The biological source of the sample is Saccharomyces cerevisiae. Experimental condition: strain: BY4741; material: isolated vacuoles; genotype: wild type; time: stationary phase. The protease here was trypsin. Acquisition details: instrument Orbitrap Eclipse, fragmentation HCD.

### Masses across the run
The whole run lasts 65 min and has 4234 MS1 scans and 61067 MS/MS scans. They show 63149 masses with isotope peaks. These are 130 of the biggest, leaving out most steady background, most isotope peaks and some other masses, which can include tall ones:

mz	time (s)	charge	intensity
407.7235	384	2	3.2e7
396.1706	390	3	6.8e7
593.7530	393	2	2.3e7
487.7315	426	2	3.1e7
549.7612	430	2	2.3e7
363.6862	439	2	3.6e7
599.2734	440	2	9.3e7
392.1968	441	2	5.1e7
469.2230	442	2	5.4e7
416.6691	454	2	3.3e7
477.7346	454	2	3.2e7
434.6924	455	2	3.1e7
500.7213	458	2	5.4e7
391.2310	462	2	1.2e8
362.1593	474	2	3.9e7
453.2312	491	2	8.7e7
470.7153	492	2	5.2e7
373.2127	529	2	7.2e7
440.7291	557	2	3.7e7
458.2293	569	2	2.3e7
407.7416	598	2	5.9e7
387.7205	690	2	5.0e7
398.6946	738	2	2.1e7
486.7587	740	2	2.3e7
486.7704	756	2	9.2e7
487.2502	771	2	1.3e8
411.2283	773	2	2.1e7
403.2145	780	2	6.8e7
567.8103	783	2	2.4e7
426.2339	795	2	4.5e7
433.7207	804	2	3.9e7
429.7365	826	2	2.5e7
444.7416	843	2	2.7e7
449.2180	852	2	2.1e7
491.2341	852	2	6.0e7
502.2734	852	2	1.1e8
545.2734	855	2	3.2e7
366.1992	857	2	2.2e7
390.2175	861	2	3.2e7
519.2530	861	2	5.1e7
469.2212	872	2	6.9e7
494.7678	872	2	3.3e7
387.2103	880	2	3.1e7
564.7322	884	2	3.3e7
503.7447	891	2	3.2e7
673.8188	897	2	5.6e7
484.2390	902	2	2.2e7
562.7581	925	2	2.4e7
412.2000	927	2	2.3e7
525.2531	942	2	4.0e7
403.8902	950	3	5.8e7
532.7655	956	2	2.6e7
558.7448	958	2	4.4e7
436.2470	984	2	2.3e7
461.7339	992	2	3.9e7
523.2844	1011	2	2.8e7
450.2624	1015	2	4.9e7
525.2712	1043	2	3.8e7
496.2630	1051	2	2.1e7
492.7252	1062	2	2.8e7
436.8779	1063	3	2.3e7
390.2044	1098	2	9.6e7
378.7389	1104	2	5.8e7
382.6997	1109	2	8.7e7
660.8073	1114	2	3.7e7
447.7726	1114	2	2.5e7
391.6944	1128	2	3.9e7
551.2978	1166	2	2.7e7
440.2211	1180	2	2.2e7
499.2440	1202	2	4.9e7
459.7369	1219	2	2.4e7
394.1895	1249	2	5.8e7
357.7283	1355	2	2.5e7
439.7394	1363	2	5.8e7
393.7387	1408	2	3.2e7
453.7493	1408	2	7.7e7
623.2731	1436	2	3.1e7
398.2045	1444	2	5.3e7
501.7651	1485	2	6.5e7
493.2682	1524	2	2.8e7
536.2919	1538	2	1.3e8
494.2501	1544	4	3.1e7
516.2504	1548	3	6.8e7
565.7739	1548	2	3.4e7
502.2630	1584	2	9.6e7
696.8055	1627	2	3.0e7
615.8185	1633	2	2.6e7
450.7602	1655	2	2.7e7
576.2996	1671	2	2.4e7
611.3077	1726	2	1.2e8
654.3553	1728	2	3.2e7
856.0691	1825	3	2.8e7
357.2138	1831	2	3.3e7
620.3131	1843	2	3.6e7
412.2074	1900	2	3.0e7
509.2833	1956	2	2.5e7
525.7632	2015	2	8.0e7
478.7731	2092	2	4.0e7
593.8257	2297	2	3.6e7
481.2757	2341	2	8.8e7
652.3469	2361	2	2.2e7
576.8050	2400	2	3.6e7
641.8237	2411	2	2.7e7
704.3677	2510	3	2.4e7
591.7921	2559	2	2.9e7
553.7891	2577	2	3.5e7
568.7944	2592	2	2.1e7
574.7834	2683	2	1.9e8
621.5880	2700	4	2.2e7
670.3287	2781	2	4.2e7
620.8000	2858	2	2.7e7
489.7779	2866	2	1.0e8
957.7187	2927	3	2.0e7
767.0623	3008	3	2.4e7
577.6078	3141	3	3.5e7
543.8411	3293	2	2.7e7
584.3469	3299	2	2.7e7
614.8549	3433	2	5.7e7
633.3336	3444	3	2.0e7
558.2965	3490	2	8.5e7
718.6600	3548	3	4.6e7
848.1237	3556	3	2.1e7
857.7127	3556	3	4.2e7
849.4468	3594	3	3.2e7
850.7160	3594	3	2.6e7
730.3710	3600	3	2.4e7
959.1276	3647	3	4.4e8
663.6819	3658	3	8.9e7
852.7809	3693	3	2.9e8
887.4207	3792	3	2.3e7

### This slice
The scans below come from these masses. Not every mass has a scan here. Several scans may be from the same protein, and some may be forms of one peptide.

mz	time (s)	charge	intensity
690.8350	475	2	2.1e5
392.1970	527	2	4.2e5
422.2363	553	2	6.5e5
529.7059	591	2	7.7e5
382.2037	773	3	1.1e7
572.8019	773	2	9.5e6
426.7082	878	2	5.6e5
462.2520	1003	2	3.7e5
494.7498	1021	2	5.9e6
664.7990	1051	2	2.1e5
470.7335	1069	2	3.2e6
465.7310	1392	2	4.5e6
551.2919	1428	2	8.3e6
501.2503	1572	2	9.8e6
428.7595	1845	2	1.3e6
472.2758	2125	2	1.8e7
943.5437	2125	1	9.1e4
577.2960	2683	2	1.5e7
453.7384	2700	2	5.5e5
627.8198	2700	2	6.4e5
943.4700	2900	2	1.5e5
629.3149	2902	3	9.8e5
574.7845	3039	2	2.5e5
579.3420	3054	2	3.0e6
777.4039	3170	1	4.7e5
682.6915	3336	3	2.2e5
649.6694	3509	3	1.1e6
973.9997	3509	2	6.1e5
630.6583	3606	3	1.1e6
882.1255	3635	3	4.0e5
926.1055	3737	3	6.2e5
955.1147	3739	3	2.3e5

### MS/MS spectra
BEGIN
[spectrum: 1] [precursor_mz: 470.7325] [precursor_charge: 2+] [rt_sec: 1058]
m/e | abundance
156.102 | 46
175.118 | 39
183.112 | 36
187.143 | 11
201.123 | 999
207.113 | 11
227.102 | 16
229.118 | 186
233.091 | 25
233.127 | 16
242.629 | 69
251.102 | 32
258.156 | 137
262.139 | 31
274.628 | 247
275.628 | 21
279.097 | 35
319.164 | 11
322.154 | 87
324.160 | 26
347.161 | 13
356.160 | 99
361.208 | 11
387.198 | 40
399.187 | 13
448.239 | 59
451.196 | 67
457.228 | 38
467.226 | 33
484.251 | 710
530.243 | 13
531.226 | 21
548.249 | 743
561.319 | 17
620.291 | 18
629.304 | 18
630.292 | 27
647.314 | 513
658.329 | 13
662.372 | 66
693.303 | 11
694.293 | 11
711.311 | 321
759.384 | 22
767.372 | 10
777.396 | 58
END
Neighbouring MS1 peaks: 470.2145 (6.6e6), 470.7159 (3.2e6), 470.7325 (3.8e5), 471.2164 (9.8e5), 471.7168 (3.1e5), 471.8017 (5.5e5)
What it could be: {"YDTISVDK": "very likely, 90%"}
Source protein: Saccharopepsin (PEP4, P07267)
Labelled peaks: 662.37 [y6], 448.24 [y4], 777.40 [y7], 279.10 [b2], 251.10 [a2], 262.14 [y2], 759.38 [y7-18], 561.32 [y5], 361.21 [y3]

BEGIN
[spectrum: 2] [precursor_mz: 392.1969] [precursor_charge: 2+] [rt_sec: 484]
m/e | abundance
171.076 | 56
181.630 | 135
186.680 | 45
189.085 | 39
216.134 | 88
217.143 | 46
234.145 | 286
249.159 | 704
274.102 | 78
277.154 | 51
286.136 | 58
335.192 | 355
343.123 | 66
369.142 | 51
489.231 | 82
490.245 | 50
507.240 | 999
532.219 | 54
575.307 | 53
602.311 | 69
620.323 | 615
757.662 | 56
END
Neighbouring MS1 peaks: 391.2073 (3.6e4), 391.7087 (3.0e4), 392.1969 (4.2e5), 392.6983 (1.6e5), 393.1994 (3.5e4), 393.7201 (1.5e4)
What it could be: {"YLGDTSK": "very likely, 95%"}
Source protein: Saccharopepsin (PEP4, P07267)
Labelled peaks: 507.24 [y5], 249.16 [a2], 620.32 [y6], 335.19 [y3], 234.15 [y2], 216.13 [y2-18], 489.23 [y5-18], 274.10 [int GDT], 602.31 [y6-18], 171.08 [int TS-18], 277.15 [b2], 189.09 [int TS]

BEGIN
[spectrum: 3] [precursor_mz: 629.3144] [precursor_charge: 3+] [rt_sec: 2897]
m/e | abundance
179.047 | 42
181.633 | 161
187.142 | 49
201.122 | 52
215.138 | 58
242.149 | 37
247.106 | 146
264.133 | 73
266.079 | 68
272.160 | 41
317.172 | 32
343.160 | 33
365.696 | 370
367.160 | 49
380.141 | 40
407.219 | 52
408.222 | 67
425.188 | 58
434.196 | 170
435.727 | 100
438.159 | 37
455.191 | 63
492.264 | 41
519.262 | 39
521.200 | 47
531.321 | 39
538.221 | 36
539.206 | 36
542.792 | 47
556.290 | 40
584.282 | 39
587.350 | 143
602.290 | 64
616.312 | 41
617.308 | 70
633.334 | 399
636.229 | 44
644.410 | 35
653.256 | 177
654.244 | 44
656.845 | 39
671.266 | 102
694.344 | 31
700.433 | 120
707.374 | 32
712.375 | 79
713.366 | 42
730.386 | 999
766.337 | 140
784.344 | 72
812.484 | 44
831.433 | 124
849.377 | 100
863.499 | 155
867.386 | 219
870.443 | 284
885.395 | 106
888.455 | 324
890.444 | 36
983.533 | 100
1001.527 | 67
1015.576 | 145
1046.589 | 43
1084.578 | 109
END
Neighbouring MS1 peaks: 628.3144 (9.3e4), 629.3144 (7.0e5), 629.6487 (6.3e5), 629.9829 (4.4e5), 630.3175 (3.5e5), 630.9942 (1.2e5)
What it could be: {"QYYTDITLGTPPQNFK": "near certain, 99%"}
Source protein: Saccharopepsin (PEP4, P07267)
Labelled peaks: 730.39 [y6], 633.33 [y5], 365.70 [y6^2], 888.46 [y8], 870.44 [y8-18], 867.39 [b7-18], 653.26 [b5-18], 766.34 [b6-18], 831.43 [y7], 1084.58 [y10-18], 885.40 [b7], 671.27 [b5], 435.73 [y8-18^2], 983.53 [y9-18], 264.13 [a2], 784.34 [b6], 408.22 [y3], 455.19 [b3], 215.14 [int IT], 407.22 [y7-18^2], 187.14 [int IT-28], 542.79 [y10-18^2], 654.24 [b5-17], 713.37 [y6-17], 492.26 [y9-18^2], 616.31 [y5-17], 272.16 [int TLG], 380.14 [int YTD], 584.28 [int PPQNF], 656.85 [y12-18^2], 317.17 [y5^2], 707.37 [y13-18^2]

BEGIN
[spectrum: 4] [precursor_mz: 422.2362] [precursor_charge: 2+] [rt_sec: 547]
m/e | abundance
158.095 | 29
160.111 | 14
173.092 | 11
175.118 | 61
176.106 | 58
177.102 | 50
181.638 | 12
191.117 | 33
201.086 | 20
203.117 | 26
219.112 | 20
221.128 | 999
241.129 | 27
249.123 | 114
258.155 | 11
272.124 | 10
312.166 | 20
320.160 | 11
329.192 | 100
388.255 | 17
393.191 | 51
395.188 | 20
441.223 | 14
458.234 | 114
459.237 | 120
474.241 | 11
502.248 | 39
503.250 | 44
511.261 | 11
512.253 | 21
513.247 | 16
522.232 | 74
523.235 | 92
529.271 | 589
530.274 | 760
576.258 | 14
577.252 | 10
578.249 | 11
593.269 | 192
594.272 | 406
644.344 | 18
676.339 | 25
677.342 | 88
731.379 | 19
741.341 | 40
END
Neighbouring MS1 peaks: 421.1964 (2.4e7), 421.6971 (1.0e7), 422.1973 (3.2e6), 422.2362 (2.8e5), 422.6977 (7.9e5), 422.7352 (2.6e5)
What it could be: {"GNNAVGLAK": "long shot, 35%"}
Source protein: Saccharopepsin (PEP4, P07267), if the peptide is right
Labelled peaks: 388.26 [y4], 513.25 [b6]

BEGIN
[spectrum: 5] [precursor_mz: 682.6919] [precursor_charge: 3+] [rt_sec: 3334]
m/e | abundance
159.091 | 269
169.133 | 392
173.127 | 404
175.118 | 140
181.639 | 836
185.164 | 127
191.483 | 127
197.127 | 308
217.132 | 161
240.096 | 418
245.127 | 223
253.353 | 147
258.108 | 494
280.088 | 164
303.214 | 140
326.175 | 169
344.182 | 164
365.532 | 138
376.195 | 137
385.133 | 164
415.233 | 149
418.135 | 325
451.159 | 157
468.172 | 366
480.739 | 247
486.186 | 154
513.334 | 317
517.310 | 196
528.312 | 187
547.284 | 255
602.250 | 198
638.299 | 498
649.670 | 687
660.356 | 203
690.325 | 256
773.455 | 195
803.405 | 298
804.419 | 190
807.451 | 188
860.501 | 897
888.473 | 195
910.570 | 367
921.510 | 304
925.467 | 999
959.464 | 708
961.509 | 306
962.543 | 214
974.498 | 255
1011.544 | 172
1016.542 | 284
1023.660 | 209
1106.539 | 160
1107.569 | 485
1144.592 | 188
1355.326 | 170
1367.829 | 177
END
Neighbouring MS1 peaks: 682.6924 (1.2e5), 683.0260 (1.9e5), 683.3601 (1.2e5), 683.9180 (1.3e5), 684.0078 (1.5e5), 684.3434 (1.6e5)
What it could be: {"VPPFYNAIQQDLLDEKR": "near certain, 99%"}
Source protein: Saccharopepsin (PEP4, P07267)
Labelled peaks: 925.47 [y15^2], 649.67 [y16^3], 169.13 [a2], 197.13 [b2], 803.41 [y13^2], 1016.54 [y8], 690.33 [int PPFYNA], 547.28 [y4], 660.36 [y5], 773.46 [y6], 888.47 [y7], 1144.59 [y9], 415.23 [y3-17], 175.12 [y1], 303.21 [y2]

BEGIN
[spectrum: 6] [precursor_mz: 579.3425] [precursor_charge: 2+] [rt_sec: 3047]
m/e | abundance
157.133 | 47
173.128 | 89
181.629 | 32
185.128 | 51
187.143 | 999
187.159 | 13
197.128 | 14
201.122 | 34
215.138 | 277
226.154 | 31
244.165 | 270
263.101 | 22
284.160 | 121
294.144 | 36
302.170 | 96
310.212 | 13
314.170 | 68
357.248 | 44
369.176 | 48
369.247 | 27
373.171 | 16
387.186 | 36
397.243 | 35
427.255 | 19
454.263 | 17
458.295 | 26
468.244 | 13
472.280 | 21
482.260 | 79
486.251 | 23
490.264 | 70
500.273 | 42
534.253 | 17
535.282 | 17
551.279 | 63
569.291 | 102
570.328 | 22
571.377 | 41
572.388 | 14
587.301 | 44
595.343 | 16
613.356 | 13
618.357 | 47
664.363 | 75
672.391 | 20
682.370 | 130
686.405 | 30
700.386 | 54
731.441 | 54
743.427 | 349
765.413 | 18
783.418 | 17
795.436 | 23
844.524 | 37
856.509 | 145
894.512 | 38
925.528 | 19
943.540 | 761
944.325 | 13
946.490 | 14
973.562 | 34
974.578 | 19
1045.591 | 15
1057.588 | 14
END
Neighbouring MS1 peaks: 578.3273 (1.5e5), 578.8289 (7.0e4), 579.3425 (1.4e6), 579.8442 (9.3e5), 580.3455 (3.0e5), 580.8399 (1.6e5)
What it could be: {"TLSIGDLTIPK": "near certain, 99%"}
Source protein: Saccharopepsin (PEP4, P07267)
Labelled peaks: 187.14 [a2], 943.54 [y9], 743.43 [y7], 215.14 [b2], 244.17 [y2], 856.51 [y8], 682.37 [b7-18], 284.16 [b3-18], 569.29 [b6-18], 302.17 [b3], 173.13 [int LS-28], 700.39 [b7], 357.25 [y3], 587.30 [b6], 571.38 [y5], 387.19 [int GDLT], 397.24 [b4-18], 201.12 [int LS], 226.15 [y2-18], 686.41 [y6], 458.30 [y4], 672.39 [a7], 925.53 [y9-18], 783.42 [b8-18], 454.26 [b5-18], 373.17 [int SIGD], 197.13 [b2-18]

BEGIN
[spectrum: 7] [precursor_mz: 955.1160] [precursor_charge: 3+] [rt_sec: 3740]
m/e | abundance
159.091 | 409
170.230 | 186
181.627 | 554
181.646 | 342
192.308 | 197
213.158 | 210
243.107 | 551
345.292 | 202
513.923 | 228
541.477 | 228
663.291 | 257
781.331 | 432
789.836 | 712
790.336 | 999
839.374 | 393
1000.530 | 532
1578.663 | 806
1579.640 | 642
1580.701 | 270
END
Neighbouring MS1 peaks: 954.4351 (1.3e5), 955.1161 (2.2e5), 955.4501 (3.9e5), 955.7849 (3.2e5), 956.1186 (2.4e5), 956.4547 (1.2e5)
What it could be: {"VILDTGSSNLWVPSNEC[Carbamidomethyl]GSLAC[Carbamidomethyl]FLHS": "toss-up, 60%"}
Source protein: Saccharopepsin (PEP4, P07267), if the peptide is right
Labelled peaks: 790.34 [y14^2 iso1], 1578.66 [y14], 789.84 [y14^2], 243.11 [y2], 1000.53 [b10], 159.09 [imm. W], 839.37 [y15^2], 663.29 [y5], 213.16 [b2]

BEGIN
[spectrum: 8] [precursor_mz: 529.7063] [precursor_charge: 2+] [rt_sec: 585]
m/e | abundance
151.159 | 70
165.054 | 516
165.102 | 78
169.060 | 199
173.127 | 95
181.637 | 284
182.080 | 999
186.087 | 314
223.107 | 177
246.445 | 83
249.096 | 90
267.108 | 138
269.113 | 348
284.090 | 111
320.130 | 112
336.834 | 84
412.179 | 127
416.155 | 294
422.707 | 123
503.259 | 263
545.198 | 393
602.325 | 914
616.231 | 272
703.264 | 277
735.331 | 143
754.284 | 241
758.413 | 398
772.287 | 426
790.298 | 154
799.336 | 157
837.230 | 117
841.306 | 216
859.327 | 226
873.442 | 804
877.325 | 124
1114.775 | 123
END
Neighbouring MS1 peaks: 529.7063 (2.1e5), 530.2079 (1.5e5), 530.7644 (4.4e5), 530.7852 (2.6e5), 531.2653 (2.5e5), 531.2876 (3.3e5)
What it could be: {"YDHEASSSY": "near certain, 99%"}
Source protein: Saccharopepsin (PEP4, P07267)
Labelled peaks: 182.08 [y1], 772.29 [b7-18], 545.20 [b4], 269.11 [y2], 416.16 [b3], 703.26 [b6], 616.23 [b5], 859.33 [b8-18], 790.30 [b7], 877.33 [b8]

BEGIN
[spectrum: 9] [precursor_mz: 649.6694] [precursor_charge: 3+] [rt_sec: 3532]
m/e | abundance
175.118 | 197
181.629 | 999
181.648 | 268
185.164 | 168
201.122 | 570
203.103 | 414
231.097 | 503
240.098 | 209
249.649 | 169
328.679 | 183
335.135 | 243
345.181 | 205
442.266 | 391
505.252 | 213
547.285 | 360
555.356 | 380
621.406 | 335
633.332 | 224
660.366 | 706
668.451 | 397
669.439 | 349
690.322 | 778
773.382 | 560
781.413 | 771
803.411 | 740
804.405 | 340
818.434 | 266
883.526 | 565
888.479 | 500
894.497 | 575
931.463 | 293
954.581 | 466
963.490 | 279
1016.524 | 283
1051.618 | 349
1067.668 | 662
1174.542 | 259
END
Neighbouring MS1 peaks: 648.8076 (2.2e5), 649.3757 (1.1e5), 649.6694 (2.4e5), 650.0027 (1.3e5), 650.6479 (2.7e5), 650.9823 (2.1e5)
Compared with scan 5, this peptide measures about 99.07 Da lighter. Shared peaks include scan 5's y1, y4, y5, y7 and y8.
What it could be: {"PPFYNAIQQDLLDEKR": "near certain, 99%"}
Source protein: Saccharopepsin (PEP4, P07267)
Labelled peaks: 690.32 [b6], 803.41 [b7], 660.37 [y5], 888.48 [y7], 547.29 [y4], 931.46 [b8], 1016.52 [y8], 1174.54 [b10], 505.25 [b4], 175.12 [y1]

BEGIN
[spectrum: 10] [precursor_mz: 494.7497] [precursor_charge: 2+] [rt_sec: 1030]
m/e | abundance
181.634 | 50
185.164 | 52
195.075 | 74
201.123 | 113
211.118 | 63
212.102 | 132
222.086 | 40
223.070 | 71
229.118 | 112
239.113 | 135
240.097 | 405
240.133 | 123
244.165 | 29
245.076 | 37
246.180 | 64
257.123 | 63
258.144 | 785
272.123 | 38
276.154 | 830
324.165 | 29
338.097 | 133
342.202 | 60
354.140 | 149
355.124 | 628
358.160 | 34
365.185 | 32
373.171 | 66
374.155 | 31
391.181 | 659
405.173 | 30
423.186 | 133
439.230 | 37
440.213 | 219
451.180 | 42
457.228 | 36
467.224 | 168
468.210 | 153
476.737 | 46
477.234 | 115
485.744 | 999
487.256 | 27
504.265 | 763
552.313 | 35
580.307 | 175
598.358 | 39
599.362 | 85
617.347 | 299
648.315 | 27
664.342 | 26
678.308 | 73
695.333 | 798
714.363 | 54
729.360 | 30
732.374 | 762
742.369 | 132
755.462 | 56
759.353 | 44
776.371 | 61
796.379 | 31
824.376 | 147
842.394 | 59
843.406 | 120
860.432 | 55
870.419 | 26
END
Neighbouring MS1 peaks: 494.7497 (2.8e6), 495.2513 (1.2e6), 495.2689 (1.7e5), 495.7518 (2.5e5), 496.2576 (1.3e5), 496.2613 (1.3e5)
What it could be: {"QQDLLDEK": "near certain, 99%"}
Source protein: Saccharopepsin (PEP4, P07267)
Labelled peaks: 485.74 [precursor-18^2], 276.15 [y2], 695.33 [b6-18], 258.14 [y2-18], 504.27 [y4], 732.37 [y6], 391.18 [y3], 355.12 [b3-17], 240.10 [b2-17], 617.35 [y5], 580.31 [b5-18], 467.22 [b4-18], 468.21 [b4-17], 354.14 [b3-18], 824.38 [b7-18], 239.11 [b2-18], 843.41 [y7-17], 201.12 [int DL-28], 229.12 [int DL], 373.17 [y3-18], 257.12 [b2], 342.20 [int DLL], 860.43 [y7], 714.36 [y6-18], 245.08 [int DE], 457.23 [int DLLD], 358.16 [int LDE], 374.16 [y3-17]

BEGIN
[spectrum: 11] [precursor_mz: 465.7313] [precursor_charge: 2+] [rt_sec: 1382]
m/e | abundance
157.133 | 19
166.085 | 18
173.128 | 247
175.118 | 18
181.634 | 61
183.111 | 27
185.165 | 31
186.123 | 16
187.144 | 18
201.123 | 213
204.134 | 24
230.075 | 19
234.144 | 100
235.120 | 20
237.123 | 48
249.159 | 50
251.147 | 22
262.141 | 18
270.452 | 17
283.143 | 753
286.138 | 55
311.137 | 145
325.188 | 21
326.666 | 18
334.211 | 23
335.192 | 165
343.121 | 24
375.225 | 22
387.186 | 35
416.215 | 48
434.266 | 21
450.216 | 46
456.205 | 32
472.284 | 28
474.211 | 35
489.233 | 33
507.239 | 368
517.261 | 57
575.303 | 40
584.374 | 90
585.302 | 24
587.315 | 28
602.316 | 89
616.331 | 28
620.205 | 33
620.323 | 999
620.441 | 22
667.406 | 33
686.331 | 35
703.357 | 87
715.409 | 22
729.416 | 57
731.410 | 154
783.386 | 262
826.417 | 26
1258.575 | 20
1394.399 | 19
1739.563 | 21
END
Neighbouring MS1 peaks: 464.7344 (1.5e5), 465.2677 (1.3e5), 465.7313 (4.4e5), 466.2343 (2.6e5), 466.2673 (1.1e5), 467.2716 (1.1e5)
Compared with scan 2, the neutral mass is about 147.07 Da heavier. Recurring here: scan 2's y2, y3, y5 and y6.
What it could be: {"FYLGDTSK": "near certain, 99%"}
Source protein: Saccharopepsin (PEP4, P07267)
Labelled peaks: 620.32 [y6], 283.14 [a2], 507.24 [y5], 783.39 [y7], 335.19 [y3], 311.14 [b2], 234.14 [y2], 602.32 [y6-18], 286.14 [int LGD], 450.22 [y4], 387.19 [int LGDT], 489.23 [y5-18]

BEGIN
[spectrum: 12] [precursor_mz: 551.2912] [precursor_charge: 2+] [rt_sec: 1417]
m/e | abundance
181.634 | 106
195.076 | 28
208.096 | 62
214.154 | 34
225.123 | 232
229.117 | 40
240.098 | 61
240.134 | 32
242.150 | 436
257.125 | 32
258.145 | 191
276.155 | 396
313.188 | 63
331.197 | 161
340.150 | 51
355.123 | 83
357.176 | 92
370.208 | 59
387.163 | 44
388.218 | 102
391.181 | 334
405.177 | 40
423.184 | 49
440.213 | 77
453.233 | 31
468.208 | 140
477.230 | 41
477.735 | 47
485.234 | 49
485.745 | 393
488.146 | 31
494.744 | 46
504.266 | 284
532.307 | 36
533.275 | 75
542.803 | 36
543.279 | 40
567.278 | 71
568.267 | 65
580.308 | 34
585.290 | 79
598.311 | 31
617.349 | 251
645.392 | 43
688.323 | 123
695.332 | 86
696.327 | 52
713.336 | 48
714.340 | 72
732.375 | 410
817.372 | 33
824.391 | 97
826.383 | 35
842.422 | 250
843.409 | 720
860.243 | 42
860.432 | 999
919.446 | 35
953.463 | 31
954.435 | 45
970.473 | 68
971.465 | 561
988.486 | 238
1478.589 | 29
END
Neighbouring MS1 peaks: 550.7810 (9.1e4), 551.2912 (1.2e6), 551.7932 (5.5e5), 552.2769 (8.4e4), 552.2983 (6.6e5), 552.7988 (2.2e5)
Relative to scan 10, the neutral mass is about 113.08 Da heavier. Shared peaks include that scan's y2, y3, y4, y5, y6 and y7. Shifted by that mass: that scan's b2 to 370.21 (b3 here).
What it could be: {"IQQDLLDEK": "near certain, 99%"}
Source protein: Saccharopepsin (PEP4, P07267)
Labelled peaks: 860.43 [y7], 843.41 [y7-17], 971.47 [y8-17], 242.15 [b2], 732.38 [y6], 276.16 [y2], 485.75 [y8-18^2], 391.18 [y3], 504.27 [y4], 617.35 [y5], 842.42 [y7-18], 988.49 [y8], 225.12 [b2-17], 258.15 [y2-18], 468.21 [b4-17], 357.18 [int QDL], 970.47 [y8-18], 370.21 [b3], 485.23 [b4], 494.74 [y8^2], 229.12 [int DL], 580.31 [b5-18], 214.15 [a2], 257.13 [int QQ], 598.31 [b5]

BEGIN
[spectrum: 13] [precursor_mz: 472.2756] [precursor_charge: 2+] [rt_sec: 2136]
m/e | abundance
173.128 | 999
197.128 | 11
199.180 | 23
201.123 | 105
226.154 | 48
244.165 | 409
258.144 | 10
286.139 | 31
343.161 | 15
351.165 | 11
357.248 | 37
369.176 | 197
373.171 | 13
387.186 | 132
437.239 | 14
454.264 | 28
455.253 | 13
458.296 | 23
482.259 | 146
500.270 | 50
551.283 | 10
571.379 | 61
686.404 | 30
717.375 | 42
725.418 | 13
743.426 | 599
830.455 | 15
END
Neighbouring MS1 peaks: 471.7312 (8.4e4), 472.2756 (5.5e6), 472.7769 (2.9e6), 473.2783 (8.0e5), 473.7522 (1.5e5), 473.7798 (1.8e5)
Against scan 6, this peptide measures about 214.13 Da lighter. Recurring here: that scan's y2, y3, y4, y5, y6 and y7. Shifted by that mass: that scan's b6 to 373.17 (b4 here).
What it could be: {"SIGDLTIPK": "near certain, 99%"}
Source protein: Saccharopepsin (PEP4, P07267)
Labelled peaks: 173.13 [a2], 743.43 [y7], 244.17 [y2], 387.19 [int GDLT], 201.12 [b2], 571.38 [y5], 226.15 [y2-18], 357.25 [y3], 286.14 [int IGD], 686.40 [y6], 458.30 [y4], 373.17 [b4], 725.42 [y7-18], 258.14 [b3]

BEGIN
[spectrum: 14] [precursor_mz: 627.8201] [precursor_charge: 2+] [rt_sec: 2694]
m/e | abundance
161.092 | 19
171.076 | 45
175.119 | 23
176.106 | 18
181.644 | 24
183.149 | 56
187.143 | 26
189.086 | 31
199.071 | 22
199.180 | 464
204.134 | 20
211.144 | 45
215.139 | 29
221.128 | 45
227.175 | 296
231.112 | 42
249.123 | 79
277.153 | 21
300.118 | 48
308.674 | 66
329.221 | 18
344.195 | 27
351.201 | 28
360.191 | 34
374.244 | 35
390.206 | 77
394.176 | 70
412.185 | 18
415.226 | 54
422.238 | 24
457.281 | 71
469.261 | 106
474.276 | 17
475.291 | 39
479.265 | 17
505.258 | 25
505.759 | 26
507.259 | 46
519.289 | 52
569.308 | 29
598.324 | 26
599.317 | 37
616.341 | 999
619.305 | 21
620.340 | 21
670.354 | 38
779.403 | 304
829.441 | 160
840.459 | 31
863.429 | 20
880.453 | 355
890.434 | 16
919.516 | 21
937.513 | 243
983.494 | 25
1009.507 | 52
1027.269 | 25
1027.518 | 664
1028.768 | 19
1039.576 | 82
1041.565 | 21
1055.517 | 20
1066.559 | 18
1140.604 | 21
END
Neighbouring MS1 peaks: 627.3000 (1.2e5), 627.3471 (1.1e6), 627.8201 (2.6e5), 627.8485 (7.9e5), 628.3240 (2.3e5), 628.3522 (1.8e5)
What it could be: {"TSEPGLTFAFGK": "very likely, 90%"}
Source protein: Saccharopepsin (PEP4, P07267)
Labelled peaks: 937.51 [y9], 469.26 [y9^2], 300.12 [b3-18], 171.08 [b2-18], 670.35 [y6], 840.46 [y8], 189.09 [b2], 569.31 [y5], 351.20 [y3], 422.24 [y4], 619.31 [precursor-17^2], 204.13 [y2], 161.09 [a2], 1066.56 [y10]

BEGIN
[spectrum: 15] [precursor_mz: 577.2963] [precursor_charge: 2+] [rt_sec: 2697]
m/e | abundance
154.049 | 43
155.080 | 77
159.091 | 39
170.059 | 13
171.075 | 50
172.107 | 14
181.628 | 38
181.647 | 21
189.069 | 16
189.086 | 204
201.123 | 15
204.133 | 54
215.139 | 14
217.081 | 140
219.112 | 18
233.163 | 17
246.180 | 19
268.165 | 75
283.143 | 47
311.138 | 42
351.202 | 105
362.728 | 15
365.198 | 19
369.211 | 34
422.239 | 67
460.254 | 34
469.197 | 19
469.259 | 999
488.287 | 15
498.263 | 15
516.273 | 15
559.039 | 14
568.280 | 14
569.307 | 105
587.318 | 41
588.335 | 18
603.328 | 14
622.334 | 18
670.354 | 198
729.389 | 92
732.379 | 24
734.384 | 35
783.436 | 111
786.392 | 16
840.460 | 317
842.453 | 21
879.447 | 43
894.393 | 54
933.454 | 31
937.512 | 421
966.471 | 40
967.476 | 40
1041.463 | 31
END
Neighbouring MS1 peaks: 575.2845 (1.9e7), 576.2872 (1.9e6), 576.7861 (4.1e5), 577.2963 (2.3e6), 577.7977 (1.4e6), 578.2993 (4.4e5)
Compared with scan 14, the neutral mass is about 101.05 Da lighter. Recurring here: that scan's y2, y3, y4, y5, y6, y8, y9 and y9^2.
What it could be: {"SEPGLTFAFGK": "near certain, 99%"}
Source protein: Saccharopepsin (PEP4, P07267)
Labelled peaks: 469.26 [y9^2], 937.51 [y9], 840.46 [y8], 189.09 [a2], 670.35 [y6], 217.08 [b2], 783.44 [y7], 569.31 [y5], 351.20 [y3], 155.08 [int PG], 268.17 [int PGL], 422.24 [y4], 204.13 [y2], 587.32 [int PGLTFA], 369.21 [int PGLT], 460.25 [y9-18^2], 219.11 [int FA], 215.14 [int LT]

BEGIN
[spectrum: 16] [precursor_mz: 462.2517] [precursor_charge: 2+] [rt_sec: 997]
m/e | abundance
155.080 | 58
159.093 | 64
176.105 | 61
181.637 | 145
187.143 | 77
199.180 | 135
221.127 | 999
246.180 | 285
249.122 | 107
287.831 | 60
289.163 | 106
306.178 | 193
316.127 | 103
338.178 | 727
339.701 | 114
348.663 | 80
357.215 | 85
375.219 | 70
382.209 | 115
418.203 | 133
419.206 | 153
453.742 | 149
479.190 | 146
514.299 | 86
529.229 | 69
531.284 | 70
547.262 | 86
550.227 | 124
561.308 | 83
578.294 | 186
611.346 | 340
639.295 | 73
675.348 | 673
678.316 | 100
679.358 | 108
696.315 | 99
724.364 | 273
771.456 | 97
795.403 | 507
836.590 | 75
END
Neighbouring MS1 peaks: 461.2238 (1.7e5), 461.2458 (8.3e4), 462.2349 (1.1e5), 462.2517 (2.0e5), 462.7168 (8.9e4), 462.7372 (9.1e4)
What it could be: {"KAYWEVK": "near certain, 99%"}
Source protein: Saccharopepsin (PEP4, P07267)
Labelled peaks: 795.40 [y6], 246.18 [y2], 724.36 [y5], 453.74 [precursor-17^2], 479.19 [int YWE], 550.23 [int AYWE], 678.32 [b5], 357.22 [y3-18], 561.31 [y4], 375.22 [y3], 159.09 [imm. W]

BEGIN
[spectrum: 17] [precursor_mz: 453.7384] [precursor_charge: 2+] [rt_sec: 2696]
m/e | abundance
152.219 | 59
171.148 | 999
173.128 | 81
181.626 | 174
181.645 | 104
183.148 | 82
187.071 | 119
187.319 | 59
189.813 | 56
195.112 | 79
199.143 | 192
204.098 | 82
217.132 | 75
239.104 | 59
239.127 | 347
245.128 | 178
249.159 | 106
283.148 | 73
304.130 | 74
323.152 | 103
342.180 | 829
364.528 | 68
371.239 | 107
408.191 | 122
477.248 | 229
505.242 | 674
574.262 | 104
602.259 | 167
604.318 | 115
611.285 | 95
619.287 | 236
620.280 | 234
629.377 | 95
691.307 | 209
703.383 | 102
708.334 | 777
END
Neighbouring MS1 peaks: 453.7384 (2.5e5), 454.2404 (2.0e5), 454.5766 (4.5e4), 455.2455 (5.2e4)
What it could be: {"VVPPFYNA": "toss-up, 50%"}
Source protein: Saccharopepsin (PEP4, P07267), if the peptide is right
Labelled peaks: 171.15 [a2], 342.18 [int PPF], 708.33 [y6], 505.24 [int PPFY], 619.29 [int PPFYN], 691.31 [y6-17], 199.14 [b2], 408.19 [int PFY], 187.07 [y2-17], 703.38 [b6], 611.29 [y5], 204.10 [y2]

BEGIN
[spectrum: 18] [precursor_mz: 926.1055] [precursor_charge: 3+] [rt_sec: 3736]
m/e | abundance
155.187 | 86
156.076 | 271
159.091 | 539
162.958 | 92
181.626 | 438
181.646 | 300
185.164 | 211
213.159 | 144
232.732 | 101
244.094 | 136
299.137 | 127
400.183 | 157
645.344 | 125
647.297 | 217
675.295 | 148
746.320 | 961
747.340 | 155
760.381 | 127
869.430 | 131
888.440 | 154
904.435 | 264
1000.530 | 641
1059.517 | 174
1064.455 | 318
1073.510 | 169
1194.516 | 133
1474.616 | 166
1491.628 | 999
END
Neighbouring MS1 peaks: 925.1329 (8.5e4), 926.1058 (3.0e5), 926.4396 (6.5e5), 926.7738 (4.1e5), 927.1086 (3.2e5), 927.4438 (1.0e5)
What it could be: {"VILDTGSSNLWVPSNEC[Carbamidomethyl]GSLAC[Carbamidomethyl]FLH": "very likely, 90%"}
Source protein: Saccharopepsin (PEP4, P07267)
Labelled peaks: 1491.63 [y13], 746.32 [y13^2], 1000.53 [b10], 159.09 [imm. W], 1064.46 [y9], 156.08 [y1], 904.44 [y8], 647.30 [y5], 185.16 [a2], 1474.62 [y13-17], 213.16 [b2], 244.09 [int NE], 869.43 [b9-18], 299.14 [int PSN], 760.38 [y6]

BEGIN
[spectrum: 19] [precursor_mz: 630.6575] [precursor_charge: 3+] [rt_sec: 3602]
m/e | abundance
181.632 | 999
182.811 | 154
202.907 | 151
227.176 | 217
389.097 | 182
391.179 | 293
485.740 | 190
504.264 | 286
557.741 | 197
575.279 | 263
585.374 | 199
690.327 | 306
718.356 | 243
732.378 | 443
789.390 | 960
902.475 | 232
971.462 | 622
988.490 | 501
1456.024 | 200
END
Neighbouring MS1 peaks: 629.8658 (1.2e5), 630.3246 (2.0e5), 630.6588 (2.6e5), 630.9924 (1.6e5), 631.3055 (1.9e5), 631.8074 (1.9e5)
Compared with scan 5, the neutral mass is about 156.10 Da lighter. Shifted by that mass: scan 5's y4 to 391.18 (y3 here), y5 to 504.26 (y4 here), y7 to 732.38 (y6 here), y9 to 988.49 (y8 here).
What it could be: {"VPPFYNAIQQDLLDEK": "very likely, 90%"}
Source protein: Saccharopepsin (PEP4, P07267)
Labelled peaks: 789.39 [b7], 971.46 [y8-17], 988.49 [y8], 732.38 [y6], 690.33 [int PPFYNA], 391.18 [y3], 504.26 [y4], 718.36 [b6], 902.48 [b8], 227.18 [int LL], 485.74 [y8-18^2]

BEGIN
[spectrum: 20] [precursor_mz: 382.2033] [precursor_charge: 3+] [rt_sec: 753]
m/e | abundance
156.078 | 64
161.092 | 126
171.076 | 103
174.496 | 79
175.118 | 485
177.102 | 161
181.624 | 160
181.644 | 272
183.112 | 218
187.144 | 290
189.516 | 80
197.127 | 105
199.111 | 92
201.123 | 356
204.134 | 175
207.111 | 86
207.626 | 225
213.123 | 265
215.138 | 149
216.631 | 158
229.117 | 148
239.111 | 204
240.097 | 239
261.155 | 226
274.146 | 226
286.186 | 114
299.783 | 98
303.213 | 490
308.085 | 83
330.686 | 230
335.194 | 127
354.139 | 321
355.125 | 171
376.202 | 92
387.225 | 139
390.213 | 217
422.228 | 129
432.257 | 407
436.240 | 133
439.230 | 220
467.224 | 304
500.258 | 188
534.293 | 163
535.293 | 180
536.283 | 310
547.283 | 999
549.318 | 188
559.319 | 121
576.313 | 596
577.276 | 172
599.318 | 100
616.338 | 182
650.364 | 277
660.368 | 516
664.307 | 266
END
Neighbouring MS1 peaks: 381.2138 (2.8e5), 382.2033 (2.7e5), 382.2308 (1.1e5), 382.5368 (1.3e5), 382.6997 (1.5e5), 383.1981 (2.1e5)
Compared with scan 10, this peptide measures about 156.10 Da heavier. Moved by the same mass: that scan's y2 to 432.26 (y3 here), y3 to 547.28 (y4 here), y4 to 660.37 (y5 here).
What it could be: {"QQDLLDEKR": "near certain, 99%"}
Source protein: Saccharopepsin (PEP4, P07267)
Labelled peaks: 547.28 [y4], 660.37 [y5], 303.21 [y2], 175.12 [y1], 432.26 [y3], 201.12 [int DL-28], 354.14 [b3-18], 467.22 [b4-18], 240.10 [b2-17], 330.69 [y5^2], 274.15 [y4^2], 207.63 [y3-18^2], 239.11 [b2-18], 500.26 [y8-17^2], 355.13 [b3-17], 216.63 [y3^2], 229.12 [int DL], 387.23 [y6^2], 286.19 [y2-17], 376.20 [precursor-18^3]

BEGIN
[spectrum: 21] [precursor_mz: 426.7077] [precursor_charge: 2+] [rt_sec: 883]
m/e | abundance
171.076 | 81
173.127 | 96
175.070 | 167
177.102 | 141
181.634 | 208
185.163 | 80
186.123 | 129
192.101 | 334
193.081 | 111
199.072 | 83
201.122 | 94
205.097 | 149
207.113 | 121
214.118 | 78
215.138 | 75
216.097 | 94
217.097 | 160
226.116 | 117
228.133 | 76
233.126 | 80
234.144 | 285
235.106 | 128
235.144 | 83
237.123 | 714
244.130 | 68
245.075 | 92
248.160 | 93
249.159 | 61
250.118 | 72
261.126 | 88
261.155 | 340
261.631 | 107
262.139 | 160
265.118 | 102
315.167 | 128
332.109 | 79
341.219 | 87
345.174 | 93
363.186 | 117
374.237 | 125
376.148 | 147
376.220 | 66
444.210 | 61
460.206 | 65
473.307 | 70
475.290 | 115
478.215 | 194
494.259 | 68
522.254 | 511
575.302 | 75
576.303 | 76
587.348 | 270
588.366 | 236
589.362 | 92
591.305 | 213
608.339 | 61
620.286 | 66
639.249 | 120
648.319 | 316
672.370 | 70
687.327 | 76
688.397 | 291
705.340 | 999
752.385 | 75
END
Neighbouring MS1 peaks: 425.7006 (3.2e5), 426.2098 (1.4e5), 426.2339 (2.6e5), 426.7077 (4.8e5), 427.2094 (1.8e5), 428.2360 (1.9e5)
What it could be: {"FGGIDESK": "near certain, 99%"}
Source protein: Saccharopepsin (PEP4, P07267)
Labelled peaks: 705.34 [y7], 648.32 [y6], 234.14 [y2], 591.31 [y5], 478.22 [y4], 205.10 [b2], 177.10 [a2], 363.19 [y3], 345.17 [y3-18], 332.11 [int DES], 687.33 [y7-18], 228.13 [int GGI], 460.21 [y4-18]

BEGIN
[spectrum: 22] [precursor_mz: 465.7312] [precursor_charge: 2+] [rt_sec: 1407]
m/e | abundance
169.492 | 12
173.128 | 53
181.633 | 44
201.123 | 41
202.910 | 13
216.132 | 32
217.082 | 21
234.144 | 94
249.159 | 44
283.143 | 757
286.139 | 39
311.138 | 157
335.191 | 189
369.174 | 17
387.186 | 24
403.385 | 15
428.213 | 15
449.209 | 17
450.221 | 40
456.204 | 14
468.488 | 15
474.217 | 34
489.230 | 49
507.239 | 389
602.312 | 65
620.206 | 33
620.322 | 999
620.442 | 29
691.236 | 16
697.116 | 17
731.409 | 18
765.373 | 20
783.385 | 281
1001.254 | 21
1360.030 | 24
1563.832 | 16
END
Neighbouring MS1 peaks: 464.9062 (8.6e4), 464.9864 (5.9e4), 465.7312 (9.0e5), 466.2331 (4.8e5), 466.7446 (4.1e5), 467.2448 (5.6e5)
The same precursor as scan 11 and at about the same time. Shared peaks include that scan's b2, y2, y3, y4, y5, y6 and y7.
What it could be: {"FYLGDTSK": "near certain, 99%"}
Source protein: Saccharopepsin (PEP4, P07267)
Labelled peaks: 620.32 [y6], 283.14 [a2], 507.24 [y5], 783.39 [y7], 335.19 [y3], 311.14 [b2], 234.14 [y2], 602.31 [y6-18], 489.23 [y5-18], 450.22 [y4], 286.14 [int LGD], 216.13 [y2-18], 387.19 [int LGDT], 217.08 [int DT], 765.37 [y7-18]

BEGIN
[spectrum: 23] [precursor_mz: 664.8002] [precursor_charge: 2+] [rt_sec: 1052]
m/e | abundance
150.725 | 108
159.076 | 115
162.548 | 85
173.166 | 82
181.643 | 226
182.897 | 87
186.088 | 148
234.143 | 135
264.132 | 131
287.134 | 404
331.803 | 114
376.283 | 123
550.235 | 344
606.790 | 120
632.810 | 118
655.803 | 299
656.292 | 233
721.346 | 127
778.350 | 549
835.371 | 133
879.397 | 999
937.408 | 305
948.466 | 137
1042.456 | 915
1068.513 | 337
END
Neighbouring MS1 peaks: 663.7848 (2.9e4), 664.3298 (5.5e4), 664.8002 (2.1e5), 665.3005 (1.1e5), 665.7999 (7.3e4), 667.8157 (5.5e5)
What it could be: {"TGQYTLDC[Carbamidomethyl]NTR": "near certain, 99%"}
Source protein: Saccharopepsin (PEP4, P07267)
Labelled peaks: 879.40 [y7], 1042.46 [y8], 778.35 [y6], 287.13 [b3], 550.24 [y4], 186.09 [int GQ], 159.08 [b2]

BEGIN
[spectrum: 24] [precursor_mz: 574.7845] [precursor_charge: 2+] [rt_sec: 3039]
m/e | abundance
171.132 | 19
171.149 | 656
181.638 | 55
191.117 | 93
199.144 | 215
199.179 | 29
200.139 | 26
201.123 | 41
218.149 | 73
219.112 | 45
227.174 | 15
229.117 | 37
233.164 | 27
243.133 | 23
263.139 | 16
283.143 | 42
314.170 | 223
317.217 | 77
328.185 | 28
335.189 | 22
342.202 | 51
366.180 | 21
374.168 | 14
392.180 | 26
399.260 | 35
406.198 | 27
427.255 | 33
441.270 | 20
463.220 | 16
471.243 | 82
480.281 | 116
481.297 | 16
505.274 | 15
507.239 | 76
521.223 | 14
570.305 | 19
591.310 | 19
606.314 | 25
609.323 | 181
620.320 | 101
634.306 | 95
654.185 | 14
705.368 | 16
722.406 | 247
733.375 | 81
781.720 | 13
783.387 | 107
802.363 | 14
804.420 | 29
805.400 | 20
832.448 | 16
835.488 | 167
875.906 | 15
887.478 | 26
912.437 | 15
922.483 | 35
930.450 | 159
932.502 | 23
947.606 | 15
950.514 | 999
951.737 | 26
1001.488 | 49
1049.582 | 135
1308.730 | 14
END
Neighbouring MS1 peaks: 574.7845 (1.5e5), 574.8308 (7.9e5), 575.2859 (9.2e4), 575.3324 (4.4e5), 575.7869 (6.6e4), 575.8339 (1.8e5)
Against scan 11, this peptide measures about 218.11 Da heavier. Shared peaks include that scan's y3, y5, y6 and y7.
What it could be: {"FAFYLGDTSK": "very likely, 90%"}
Source protein: Saccharopepsin (PEP4, P07267)
Labelled peaks: 930.45 [y8], 783.39 [y7], 620.32 [y6], 191.12 [a2], 507.24 [y5], 1001.49 [y9], 219.11 [b2], 335.19 [y3], 366.18 [b3], 912.44 [y8-18]

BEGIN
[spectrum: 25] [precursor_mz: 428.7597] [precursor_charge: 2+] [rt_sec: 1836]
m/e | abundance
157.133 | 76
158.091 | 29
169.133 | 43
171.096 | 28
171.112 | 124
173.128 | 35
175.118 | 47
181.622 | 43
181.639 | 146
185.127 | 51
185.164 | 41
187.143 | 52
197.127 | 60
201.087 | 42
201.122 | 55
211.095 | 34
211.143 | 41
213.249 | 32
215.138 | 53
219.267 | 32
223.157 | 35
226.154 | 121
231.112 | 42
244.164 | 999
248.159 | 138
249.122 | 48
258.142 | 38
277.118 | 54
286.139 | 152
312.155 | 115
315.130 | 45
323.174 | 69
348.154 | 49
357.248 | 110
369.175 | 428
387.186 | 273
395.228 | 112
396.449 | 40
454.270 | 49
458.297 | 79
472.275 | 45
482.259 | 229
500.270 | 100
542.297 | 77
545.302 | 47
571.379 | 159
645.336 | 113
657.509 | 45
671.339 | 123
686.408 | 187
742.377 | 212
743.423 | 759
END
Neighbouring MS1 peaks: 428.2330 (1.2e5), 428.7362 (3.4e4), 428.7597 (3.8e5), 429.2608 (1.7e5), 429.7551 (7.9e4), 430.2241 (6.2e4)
Relative to scan 13, the neutral mass is about 87.03 Da lighter. Shared peaks include that scan's y2, y3, y4, y5, y6 and y7. Moved by the same mass: scan 13's b3 to 171.11 (b2 here), b4 to 286.14 (b3 here).
What it could be: {"IGDLTIPK": "near certain, 99%"}
Source protein: Saccharopepsin (PEP4, P07267)
Labelled peaks: 244.16 [y2], 743.42 [y7], 387.19 [int GDLT], 482.26 [b5-18], 686.41 [y6], 571.38 [y5], 286.14 [b3], 171.11 [b2], 226.15 [y2-18], 357.25 [y3], 500.27 [b5], 458.30 [y4], 197.13 [int LT-18], 215.14 [int LT], 187.14 [int LT-28], 472.28 [a5], 211.14 [int IP], 258.14 [a3]

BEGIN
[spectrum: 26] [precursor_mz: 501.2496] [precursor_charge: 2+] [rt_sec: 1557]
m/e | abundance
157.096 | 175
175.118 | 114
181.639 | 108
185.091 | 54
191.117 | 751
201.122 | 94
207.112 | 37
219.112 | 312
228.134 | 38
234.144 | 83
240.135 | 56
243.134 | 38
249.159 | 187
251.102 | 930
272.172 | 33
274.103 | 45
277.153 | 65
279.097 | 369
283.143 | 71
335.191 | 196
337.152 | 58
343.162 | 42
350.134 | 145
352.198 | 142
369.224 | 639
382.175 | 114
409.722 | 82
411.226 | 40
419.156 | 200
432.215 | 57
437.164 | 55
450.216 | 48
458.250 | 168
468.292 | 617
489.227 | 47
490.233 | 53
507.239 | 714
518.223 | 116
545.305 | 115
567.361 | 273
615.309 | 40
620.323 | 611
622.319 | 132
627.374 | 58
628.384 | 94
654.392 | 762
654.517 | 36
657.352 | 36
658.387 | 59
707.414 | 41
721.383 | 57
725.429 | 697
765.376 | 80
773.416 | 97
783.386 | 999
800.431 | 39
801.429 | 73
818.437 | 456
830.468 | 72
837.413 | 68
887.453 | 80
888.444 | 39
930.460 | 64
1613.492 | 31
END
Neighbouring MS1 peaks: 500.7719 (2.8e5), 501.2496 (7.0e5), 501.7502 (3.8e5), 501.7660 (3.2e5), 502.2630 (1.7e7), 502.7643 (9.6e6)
Relative to scan 11, the neutral mass is about 71.04 Da heavier. Recurring here: that scan's y2, y3, y4, y5, y6 and y7. Shifted by that mass: that scan's b2 to 382.18 (b3 here).
What it could be: {"AFYLGDTSK": "near certain, 99%"}
Source protein: Saccharopepsin (PEP4, P07267)
Labelled peaks: 783.39 [y7], 191.12 [a2], 507.24 [y5], 620.32 [y6], 219.11 [b2], 335.19 [y3], 382.18 [b3], 234.14 [y2], 765.38 [y7-18], 930.46 [y8], 450.22 [y4], 489.23 [y5-18], 274.10 [int GDT]

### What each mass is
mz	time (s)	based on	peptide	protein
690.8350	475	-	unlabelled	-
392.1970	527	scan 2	YLGDTSK	PEP4
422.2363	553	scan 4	GNNAVGLAK (only a guess)	PEP4, if the peptide is right
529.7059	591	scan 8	YDHEASSSY	PEP4
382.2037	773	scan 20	QQDLLDEKR	PEP4
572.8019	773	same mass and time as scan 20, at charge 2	QQDLLDEKR	PEP4
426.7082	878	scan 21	FGGIDESK	PEP4
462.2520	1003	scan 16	KAYWEVK	PEP4
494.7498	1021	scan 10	QQDLLDEK	PEP4
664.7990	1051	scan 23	TGQYTLDC[Carbamidomethyl]NTR	PEP4
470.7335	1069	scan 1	YDTISVDK	PEP4
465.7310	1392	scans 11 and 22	FYLGDTSK	PEP4
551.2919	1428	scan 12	IQQDLLDEK	PEP4
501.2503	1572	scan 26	AFYLGDTSK	PEP4
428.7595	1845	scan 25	IGDLTIPK	PEP4
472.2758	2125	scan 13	SIGDLTIPK	PEP4
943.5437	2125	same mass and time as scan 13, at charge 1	SIGDLTIPK	PEP4
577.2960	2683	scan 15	SEPGLTFAFGK	PEP4
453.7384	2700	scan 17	VVPPFYNA (uncertain)	PEP4, if the peptide is right
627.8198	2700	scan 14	TSEPGLTFAFGK	PEP4
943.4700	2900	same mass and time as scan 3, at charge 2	QYYTDITLGTPPQNFK	PEP4
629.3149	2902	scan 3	QYYTDITLGTPPQNFK	PEP4
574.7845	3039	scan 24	FAFYLGDTSK	PEP4
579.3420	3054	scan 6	TLSIGDLTIPK	PEP4
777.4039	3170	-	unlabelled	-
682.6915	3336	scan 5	VPPFYNAIQQDLLDEKR	PEP4
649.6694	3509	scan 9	PPFYNAIQQDLLDEKR	PEP4
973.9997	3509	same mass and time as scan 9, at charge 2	PPFYNAIQQDLLDEKR	PEP4
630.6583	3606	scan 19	VPPFYNAIQQDLLDEK	PEP4
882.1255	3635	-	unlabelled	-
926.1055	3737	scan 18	VILDTGSSNLWVPSNEC[Carbamidomethyl]GSLAC[Carbamidomethyl]FLH	PEP4
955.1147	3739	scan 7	VILDTGSSNLWVPSNEC[Carbamidomethyl]GSLAC[Carbamidomethyl]FLHS (uncertain)	PEP4, if the peptide is right

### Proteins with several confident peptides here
- Scans 1, 2, 3, 5, 6, 8, 9, 10, 11, 12, 13, 14, 15, 16, 18, 19, 20, 21, 22, 23, 24, 25 and 26: 22 peptides of Saccharopepsin (PEP4, P07267). These scans cover residues 90-130, 133-141, 165-175, 182-193, 202-209, 211-237, 247-254, 267-273 and 321-331 of its 405 residues. Scans 4, 7 and 17 may belong here too.